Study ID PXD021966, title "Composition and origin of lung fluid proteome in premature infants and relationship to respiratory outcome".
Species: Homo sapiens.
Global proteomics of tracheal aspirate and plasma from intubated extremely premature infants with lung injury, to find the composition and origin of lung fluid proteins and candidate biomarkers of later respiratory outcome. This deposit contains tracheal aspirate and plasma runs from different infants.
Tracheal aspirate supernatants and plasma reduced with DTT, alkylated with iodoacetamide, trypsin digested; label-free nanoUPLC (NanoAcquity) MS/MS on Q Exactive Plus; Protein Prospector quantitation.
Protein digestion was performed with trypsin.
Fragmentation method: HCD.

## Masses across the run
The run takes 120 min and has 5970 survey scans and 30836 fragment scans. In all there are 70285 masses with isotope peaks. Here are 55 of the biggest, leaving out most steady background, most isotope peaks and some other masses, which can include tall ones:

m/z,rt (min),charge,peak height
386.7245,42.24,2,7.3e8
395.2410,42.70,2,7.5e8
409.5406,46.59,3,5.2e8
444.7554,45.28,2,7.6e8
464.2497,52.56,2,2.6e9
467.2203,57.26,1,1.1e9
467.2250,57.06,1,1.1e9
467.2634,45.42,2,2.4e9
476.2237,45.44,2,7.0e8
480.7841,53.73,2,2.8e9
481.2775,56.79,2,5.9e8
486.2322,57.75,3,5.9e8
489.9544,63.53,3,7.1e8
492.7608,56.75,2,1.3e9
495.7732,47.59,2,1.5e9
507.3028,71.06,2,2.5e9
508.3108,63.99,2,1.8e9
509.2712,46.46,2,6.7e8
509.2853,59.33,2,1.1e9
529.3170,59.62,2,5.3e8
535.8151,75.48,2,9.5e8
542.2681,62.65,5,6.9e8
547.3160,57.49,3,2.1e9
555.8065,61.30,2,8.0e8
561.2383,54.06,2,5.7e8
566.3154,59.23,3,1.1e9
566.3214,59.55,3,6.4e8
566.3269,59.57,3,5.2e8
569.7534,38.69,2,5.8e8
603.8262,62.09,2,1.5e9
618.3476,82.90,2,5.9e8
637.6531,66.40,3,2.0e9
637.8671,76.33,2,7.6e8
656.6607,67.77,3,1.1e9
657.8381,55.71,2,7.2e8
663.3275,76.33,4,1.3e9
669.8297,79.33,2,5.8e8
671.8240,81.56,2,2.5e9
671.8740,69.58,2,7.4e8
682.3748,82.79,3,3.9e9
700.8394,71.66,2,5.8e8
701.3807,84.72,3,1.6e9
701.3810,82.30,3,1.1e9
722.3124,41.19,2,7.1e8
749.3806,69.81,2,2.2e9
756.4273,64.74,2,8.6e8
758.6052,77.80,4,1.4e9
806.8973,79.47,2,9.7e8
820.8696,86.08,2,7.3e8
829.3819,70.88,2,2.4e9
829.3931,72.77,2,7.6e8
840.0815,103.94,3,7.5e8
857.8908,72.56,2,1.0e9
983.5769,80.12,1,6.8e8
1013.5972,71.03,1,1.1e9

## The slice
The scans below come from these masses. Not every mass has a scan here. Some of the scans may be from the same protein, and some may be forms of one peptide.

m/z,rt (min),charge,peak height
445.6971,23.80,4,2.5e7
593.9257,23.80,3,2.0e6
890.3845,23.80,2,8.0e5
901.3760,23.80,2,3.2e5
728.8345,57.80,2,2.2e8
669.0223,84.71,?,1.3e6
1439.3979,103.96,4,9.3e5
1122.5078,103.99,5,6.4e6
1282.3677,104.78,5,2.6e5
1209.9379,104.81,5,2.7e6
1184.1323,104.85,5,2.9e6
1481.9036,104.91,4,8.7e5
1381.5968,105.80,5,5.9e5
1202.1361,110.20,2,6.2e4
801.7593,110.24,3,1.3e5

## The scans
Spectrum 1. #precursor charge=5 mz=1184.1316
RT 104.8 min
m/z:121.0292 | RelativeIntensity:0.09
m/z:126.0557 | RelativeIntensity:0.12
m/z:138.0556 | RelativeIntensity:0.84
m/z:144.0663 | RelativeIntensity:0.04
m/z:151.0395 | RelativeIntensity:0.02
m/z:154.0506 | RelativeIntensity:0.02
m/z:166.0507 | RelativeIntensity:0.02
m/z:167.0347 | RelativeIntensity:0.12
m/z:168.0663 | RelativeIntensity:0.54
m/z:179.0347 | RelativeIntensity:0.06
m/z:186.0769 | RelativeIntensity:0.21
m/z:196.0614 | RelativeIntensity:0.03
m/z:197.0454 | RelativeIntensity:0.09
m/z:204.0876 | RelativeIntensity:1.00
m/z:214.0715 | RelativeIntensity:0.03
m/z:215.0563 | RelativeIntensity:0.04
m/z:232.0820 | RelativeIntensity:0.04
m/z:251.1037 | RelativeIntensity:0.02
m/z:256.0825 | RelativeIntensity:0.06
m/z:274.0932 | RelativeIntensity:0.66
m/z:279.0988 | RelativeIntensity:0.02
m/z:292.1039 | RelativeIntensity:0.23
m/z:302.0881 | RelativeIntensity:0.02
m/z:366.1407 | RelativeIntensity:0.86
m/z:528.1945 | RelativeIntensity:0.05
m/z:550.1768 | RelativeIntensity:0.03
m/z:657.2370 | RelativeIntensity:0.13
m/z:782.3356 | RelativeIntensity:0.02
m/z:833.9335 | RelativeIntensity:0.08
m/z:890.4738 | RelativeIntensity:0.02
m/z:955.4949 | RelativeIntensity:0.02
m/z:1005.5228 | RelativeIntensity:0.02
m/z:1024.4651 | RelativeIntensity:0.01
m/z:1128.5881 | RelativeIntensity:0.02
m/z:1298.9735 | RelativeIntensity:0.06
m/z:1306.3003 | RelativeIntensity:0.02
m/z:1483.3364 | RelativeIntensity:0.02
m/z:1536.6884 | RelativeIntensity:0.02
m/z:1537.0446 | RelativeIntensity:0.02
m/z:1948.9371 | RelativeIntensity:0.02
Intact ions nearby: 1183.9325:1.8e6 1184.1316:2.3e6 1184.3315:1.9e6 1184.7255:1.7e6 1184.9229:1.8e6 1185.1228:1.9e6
Likeliest peptide: no reliable match

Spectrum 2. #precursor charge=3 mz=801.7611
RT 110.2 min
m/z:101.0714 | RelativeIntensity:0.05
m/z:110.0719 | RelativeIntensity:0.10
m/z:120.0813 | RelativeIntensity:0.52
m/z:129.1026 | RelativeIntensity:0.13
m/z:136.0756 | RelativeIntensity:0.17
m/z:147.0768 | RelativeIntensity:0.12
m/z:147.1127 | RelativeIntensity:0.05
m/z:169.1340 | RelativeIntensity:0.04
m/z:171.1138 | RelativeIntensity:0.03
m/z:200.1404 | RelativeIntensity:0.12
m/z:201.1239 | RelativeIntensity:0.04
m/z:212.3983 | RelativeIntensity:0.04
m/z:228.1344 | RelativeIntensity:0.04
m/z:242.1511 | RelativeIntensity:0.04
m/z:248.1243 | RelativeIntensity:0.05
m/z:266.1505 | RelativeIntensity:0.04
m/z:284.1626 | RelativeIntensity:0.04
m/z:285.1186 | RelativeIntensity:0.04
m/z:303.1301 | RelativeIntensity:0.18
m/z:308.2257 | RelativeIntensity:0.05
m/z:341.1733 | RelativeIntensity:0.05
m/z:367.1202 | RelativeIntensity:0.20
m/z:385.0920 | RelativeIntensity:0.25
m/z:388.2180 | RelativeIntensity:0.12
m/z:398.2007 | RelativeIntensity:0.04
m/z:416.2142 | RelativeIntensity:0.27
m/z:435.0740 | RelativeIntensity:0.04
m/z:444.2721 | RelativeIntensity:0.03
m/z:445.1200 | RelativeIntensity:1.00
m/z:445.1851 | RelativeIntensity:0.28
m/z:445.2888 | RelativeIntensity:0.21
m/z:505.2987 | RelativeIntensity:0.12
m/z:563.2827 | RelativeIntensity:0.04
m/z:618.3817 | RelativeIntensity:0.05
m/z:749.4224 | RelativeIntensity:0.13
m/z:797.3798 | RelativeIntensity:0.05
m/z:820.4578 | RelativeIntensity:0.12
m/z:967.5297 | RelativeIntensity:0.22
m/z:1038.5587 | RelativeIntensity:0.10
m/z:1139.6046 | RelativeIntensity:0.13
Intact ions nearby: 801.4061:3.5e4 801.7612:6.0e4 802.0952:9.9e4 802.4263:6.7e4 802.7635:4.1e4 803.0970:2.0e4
Likeliest peptide: STNIFFSPVSIATAFAMLSLGTK - very high
Protein: Alpha-1-antitrypsin (SERPINA1, P01009)
Ions assigned:
- 147.1127: y1
- 505.2987: y5
- 618.3817: y6
- 749.4224: y7
- 820.4578: y8
- 967.5297: y9
- 1038.5587: y10
- 1139.6046: y11
- 303.1301: b3
- 416.2142: b4
- 563.2827: b5
- 797.3798: b7
- 129.1026: y1-H2O
- 201.1239: y4-NH3²⁺
- 285.1186: b3-H2O
- 398.2007: b4-H2O
- 388.2180: a4
- 266.1505: internal SPV-H2O
- 284.1626: internal SPV
- 120.0813: F immonium

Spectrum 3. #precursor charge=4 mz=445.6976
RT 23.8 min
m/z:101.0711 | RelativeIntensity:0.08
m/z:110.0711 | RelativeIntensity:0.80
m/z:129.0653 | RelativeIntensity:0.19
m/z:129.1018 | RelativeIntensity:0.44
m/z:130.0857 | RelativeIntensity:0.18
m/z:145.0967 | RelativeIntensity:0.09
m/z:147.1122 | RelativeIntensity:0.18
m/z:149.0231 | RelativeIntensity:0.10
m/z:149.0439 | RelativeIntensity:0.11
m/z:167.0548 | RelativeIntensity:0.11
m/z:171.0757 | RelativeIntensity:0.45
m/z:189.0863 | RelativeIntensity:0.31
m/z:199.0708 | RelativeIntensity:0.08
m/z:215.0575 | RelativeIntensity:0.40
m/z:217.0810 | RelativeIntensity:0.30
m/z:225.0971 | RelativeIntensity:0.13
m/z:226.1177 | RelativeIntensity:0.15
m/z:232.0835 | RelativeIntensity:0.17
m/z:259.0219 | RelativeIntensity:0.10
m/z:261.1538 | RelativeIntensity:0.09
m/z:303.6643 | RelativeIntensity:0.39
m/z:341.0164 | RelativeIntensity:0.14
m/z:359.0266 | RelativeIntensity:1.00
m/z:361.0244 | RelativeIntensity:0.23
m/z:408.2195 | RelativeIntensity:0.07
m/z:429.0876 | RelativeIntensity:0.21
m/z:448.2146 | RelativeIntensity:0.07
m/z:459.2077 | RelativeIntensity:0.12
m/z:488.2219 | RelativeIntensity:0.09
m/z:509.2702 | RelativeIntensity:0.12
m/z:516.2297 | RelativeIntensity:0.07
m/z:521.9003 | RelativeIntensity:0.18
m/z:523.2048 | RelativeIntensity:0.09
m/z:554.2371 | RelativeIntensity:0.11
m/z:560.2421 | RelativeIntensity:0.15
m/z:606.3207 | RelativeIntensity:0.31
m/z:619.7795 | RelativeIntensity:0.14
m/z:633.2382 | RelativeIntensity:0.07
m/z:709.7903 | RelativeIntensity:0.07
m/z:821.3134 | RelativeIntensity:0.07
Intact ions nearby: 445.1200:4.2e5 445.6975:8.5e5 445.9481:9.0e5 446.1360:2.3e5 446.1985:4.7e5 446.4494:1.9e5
Likeliest peptide: TDTSHHDQDHPTFNK - very high
Protein: Alpha-1-antitrypsin (SERPINA1, P01009)
Ions assigned:
- 147.1122: y1
- 261.1538: y2
- 408.2195: y3
- 509.2702: y4
- 606.3207: y5
- 303.6643: y5²⁺
- 619.7795: y10²⁺
- 459.2077: y11³⁺
- 488.2219: y12³⁺
- 521.9003: y13³⁺
- 560.2421: y14³⁺
- 217.0810: b2
- 129.1018: y1-H2O
- 130.0857: y1-NH3
- 199.0708: b2-H2O
- 189.0863: a2
- 225.0971: internal SH
- 101.0711: Q immonium
- 110.0711: H immonium

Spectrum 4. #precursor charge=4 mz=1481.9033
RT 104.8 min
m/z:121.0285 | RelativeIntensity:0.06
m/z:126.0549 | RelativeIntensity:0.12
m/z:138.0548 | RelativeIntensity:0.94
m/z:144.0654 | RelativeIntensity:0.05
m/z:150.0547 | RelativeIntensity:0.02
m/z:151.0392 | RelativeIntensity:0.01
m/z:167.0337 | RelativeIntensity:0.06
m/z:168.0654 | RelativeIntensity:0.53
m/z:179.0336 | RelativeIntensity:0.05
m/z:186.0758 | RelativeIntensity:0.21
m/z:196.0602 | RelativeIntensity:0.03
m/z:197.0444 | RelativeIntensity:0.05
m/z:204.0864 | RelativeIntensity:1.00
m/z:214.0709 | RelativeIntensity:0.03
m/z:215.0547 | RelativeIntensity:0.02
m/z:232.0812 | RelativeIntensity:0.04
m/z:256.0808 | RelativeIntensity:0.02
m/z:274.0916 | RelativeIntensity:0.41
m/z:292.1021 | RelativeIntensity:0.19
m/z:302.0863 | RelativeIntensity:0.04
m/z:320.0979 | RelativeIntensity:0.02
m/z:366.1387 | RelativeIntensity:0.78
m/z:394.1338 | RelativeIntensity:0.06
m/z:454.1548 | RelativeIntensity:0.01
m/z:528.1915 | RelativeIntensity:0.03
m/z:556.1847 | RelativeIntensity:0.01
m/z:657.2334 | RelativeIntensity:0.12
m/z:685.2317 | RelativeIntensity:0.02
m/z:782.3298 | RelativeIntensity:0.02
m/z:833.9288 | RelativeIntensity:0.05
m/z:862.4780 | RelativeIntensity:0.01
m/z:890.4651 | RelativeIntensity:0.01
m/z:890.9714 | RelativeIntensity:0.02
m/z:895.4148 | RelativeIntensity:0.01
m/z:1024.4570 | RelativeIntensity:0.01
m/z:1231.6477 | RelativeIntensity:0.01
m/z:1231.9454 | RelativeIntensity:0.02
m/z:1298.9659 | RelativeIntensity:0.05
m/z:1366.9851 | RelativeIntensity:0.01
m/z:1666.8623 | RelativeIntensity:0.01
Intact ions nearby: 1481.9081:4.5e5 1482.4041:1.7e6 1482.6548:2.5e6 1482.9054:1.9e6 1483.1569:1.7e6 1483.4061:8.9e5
Likeliest peptide: unassigned

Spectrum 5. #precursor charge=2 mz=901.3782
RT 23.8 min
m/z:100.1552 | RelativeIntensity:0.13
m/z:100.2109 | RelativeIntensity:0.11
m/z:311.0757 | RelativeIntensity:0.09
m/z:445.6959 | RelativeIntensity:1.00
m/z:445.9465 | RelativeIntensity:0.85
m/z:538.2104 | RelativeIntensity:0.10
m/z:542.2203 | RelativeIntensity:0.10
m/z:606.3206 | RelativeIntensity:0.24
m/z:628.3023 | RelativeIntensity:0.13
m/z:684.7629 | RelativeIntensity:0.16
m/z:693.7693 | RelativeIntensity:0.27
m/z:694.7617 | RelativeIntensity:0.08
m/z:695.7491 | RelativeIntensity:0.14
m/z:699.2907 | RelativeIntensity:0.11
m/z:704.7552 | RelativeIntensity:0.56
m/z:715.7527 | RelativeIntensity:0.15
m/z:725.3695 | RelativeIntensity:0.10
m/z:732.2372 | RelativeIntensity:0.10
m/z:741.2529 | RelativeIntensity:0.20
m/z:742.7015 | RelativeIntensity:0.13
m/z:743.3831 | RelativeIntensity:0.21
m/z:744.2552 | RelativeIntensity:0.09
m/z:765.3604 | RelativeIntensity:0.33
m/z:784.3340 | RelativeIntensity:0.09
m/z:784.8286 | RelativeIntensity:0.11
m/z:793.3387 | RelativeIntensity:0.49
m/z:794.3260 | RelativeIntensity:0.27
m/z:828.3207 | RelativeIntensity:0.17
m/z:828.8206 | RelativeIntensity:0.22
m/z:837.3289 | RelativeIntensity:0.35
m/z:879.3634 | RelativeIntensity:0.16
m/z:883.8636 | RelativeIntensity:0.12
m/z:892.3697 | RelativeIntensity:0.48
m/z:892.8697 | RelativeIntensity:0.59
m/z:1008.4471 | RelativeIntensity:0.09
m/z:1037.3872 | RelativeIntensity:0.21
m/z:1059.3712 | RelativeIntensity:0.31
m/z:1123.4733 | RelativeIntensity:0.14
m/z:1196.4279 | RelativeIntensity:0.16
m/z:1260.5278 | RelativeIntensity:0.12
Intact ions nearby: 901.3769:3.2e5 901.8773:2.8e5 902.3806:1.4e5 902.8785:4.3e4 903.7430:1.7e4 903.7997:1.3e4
Likeliest peptide: TDTSHHDQDHPTFNK and a sodium ion in place of a proton (+21.982 Da), position not fixed by the fragments - high
Protein: Alpha-1-antitrypsin (SERPINA1, P01009)
Ions assigned:
- 606.3206: y5
- 743.3831: y6
- 1123.4733: y9
- 1260.5278: y10
- 699.2907: y11²⁺
- 793.3387: y13²⁺
- 542.2203: b5
- 1059.3712: b9
- 1196.4279: b10
- 828.3207: b14²⁺
- 725.3695: y6-H2O
- 784.3340: y13-H2O²⁺
- 784.8286: y13-NH3²⁺
- 892.3697: p-H2O²⁺
- 892.8697: p-NH3²⁺
- 828.8206: b14²⁺ 13C

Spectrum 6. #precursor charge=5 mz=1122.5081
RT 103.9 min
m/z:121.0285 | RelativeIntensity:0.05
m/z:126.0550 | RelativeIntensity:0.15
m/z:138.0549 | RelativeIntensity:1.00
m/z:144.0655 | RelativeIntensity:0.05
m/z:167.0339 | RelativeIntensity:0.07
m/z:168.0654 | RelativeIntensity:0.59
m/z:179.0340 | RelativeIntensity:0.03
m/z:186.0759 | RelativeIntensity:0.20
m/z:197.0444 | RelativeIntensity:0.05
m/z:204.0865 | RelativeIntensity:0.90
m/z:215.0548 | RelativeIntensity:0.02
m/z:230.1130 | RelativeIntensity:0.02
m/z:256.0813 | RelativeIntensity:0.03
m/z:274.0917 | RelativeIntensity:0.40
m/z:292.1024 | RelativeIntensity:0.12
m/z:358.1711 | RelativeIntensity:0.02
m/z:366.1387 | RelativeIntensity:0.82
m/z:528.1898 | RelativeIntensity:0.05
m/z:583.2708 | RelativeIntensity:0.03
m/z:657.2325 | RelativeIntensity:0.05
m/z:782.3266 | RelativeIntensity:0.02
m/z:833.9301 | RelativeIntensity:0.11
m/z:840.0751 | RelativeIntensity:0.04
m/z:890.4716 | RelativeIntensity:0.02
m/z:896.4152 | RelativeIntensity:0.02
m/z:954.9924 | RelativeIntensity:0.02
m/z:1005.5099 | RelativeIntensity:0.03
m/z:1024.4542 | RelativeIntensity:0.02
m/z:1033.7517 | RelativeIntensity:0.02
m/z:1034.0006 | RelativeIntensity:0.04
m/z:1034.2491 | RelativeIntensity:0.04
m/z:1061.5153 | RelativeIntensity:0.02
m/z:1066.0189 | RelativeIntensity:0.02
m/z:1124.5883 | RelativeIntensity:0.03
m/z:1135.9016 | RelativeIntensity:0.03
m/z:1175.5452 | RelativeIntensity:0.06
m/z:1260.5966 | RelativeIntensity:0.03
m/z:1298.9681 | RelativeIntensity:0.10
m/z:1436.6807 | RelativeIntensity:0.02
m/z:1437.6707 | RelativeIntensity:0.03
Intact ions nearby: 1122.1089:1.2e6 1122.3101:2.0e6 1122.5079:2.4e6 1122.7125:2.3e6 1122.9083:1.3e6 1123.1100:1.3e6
Likeliest peptide: unidentified

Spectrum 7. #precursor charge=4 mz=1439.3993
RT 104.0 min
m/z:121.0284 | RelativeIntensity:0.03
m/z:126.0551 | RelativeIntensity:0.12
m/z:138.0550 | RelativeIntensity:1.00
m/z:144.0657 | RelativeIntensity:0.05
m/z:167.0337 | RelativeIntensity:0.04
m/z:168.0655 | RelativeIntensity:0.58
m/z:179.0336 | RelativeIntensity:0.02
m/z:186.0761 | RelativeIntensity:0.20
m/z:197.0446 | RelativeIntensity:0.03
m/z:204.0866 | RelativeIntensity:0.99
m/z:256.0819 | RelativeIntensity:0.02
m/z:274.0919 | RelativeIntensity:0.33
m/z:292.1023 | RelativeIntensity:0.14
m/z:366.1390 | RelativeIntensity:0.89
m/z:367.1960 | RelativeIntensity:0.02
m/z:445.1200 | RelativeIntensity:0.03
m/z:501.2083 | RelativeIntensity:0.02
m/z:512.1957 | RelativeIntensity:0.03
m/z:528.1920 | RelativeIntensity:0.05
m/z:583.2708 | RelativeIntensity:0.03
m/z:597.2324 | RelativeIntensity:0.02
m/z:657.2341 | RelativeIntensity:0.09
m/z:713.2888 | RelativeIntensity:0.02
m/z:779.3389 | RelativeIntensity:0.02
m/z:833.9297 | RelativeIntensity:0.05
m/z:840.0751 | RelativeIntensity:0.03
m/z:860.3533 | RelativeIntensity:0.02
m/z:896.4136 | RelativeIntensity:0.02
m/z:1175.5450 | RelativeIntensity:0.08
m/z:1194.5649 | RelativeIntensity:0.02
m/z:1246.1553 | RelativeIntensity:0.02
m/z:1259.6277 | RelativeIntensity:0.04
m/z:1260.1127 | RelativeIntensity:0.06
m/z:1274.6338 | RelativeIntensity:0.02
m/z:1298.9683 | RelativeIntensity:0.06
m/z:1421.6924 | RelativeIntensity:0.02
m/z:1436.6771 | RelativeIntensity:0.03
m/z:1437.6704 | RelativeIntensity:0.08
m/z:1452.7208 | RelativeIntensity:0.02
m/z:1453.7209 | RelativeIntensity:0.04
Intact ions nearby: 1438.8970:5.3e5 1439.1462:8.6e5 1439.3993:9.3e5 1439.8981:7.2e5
Likeliest peptide: unidentified

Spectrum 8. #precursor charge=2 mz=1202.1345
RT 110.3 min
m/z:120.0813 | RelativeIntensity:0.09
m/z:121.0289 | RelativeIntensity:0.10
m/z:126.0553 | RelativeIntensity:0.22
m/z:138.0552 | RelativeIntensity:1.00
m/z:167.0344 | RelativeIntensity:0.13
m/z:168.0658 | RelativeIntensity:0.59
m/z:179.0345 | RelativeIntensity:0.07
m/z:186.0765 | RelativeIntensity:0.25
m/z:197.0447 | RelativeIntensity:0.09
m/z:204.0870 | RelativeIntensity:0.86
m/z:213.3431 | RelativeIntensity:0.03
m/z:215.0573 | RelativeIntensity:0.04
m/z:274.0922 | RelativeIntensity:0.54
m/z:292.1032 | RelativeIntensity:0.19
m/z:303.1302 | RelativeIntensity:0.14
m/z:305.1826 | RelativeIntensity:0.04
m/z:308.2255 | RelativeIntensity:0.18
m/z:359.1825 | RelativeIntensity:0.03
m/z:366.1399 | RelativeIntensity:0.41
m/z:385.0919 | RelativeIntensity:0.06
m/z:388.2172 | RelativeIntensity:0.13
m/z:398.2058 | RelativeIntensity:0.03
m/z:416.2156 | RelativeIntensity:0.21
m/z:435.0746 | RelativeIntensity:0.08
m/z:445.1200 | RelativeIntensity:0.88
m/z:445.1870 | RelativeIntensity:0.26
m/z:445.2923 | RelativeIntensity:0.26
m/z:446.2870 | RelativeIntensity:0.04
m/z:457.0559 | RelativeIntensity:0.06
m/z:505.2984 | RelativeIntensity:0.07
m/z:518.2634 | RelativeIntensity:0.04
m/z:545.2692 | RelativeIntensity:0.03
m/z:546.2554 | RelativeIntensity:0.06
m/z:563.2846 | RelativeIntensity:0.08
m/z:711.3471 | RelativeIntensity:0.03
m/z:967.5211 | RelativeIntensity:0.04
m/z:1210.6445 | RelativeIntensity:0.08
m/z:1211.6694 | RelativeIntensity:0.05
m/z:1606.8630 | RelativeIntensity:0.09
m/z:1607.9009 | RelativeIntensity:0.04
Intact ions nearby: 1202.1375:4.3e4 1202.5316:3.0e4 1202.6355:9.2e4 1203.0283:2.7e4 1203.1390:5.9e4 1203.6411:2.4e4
The same neutral mass as scan 2, in a different charge state and at about the same time. The peaks in common include scan 2's b3, b4, b5, y5 and y9.
Likeliest peptide: STNIFFSPVSIATAFAMLSLGTK - high
Protein: Alpha-1-antitrypsin (SERPINA1, P01009)
Ions assigned:
- 305.1826: y3
- 505.2984: y5
- 967.5211: y9
- 1210.6445: y12
- 1606.8630: y16
- 303.1302: b3
- 416.2156: b4
- 563.2846: b5
- 398.2058: b4-H2O
- 545.2692: b5-H2O
- 546.2554: b5-NH3
- 388.2172: a4
- 120.0813: F immonium

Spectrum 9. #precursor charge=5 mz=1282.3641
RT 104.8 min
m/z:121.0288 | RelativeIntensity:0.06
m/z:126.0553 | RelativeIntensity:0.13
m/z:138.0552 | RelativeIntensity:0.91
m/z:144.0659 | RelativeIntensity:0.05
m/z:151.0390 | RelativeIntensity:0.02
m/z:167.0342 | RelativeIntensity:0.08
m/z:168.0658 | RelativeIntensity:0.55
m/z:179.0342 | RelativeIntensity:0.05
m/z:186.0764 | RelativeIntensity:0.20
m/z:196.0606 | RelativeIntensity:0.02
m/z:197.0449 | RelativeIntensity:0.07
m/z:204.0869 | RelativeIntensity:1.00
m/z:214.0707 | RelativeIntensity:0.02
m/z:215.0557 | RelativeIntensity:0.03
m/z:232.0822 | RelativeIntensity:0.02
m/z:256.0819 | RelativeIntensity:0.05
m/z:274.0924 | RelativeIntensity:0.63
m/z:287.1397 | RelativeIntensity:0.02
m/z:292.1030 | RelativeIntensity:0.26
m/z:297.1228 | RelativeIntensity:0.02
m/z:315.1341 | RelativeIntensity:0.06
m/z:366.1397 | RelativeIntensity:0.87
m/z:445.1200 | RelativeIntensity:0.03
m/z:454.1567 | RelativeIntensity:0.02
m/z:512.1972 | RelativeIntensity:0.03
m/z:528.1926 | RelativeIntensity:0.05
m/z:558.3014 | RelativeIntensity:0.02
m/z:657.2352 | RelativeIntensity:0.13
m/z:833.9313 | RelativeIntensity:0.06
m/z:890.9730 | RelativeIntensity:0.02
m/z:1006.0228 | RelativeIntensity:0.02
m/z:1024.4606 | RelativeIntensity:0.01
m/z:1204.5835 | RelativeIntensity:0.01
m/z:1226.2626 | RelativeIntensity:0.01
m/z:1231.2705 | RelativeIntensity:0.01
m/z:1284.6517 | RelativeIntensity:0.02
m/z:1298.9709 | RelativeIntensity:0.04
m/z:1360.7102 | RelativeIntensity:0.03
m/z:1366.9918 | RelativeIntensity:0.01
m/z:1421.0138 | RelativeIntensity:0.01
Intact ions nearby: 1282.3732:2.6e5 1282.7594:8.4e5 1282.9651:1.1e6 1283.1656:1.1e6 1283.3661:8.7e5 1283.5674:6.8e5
Likeliest peptide: not identified

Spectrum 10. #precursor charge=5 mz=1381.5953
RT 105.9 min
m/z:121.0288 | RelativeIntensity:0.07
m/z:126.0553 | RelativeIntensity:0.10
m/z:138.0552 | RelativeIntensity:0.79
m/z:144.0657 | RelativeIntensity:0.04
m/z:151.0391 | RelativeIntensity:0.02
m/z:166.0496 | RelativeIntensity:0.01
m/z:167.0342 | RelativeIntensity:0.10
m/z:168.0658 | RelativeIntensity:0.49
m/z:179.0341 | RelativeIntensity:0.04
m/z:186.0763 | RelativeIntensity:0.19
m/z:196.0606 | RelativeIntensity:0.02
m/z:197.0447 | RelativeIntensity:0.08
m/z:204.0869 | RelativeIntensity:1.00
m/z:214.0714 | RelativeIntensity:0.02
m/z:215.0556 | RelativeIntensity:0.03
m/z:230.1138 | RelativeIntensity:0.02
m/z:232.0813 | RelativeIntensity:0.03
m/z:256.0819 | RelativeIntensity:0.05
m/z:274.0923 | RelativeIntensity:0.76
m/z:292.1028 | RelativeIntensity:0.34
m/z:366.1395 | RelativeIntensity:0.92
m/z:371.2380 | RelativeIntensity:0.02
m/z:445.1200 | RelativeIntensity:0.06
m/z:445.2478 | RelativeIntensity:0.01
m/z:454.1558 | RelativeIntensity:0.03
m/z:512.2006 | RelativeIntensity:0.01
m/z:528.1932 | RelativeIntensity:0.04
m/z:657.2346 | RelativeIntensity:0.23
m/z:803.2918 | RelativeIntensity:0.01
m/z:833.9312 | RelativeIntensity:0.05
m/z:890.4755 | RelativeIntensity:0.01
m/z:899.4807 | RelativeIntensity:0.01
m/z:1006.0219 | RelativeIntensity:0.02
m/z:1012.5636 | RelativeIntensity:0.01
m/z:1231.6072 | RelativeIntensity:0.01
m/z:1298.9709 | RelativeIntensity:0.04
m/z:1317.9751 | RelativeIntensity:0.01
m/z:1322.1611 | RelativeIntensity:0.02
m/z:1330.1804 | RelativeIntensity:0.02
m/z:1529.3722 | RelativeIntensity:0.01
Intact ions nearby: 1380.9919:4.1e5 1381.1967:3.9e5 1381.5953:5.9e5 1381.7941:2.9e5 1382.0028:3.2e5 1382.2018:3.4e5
Likeliest peptide: unassigned

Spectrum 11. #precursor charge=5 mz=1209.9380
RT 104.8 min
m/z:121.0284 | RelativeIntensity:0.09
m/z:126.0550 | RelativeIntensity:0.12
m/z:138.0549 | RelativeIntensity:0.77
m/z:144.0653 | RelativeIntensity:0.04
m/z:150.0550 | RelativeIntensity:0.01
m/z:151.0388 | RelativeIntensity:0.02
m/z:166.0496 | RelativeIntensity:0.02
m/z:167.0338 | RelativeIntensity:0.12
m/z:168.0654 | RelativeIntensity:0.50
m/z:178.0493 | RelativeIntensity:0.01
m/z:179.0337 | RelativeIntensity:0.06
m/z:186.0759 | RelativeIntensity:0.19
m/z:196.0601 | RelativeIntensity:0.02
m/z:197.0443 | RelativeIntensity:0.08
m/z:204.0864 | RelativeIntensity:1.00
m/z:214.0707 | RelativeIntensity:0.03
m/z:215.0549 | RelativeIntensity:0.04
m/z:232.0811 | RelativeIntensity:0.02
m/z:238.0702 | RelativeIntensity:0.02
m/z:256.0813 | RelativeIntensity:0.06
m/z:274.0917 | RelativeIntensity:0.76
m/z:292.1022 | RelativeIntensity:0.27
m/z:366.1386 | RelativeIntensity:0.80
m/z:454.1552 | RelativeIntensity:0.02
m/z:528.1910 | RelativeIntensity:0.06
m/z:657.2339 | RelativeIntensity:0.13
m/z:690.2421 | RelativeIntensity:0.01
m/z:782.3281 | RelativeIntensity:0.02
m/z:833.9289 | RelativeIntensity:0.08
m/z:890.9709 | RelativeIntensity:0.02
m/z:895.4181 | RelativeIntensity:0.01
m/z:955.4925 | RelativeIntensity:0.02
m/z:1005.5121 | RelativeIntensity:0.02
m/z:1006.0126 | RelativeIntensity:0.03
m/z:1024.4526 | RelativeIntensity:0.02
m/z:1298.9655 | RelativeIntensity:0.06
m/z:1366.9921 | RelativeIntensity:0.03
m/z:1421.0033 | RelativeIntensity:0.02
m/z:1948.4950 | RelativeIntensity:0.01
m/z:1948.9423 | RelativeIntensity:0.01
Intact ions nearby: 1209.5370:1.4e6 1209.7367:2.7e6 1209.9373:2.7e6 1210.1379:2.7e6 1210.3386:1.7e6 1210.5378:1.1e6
Likeliest peptide: no peptide assigned

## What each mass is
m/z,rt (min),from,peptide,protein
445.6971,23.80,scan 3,TDTSHHDQDHPTFNK,SERPINA1
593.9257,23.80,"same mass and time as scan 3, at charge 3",TDTSHHDQDHPTFNK,SERPINA1
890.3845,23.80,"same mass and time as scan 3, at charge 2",TDTSHHDQDHPTFNK,SERPINA1
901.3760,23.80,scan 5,TDTSHHDQDHPTFNK + a sodium ion in place of a proton (+21.982 Da) (site open),SERPINA1
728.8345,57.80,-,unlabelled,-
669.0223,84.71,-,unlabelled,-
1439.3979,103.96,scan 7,unlabelled,-
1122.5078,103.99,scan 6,unlabelled,-
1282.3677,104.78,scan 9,unlabelled,-
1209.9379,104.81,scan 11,unlabelled,-
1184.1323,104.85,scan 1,unlabelled,-
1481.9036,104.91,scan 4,unlabelled,-
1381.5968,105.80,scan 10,unlabelled,-
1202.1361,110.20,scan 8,STNIFFSPVSIATAFAMLSLGTK,SERPINA1
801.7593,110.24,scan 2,STNIFFSPVSIATAFAMLSLGTK,SERPINA1

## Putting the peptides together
- Scans 2, 3, 5 and 8: 2 peptides of Alpha-1-antitrypsin (SERPINA1, P01009). These scans cover residues 35-49 and 71-93 of its 418 residues.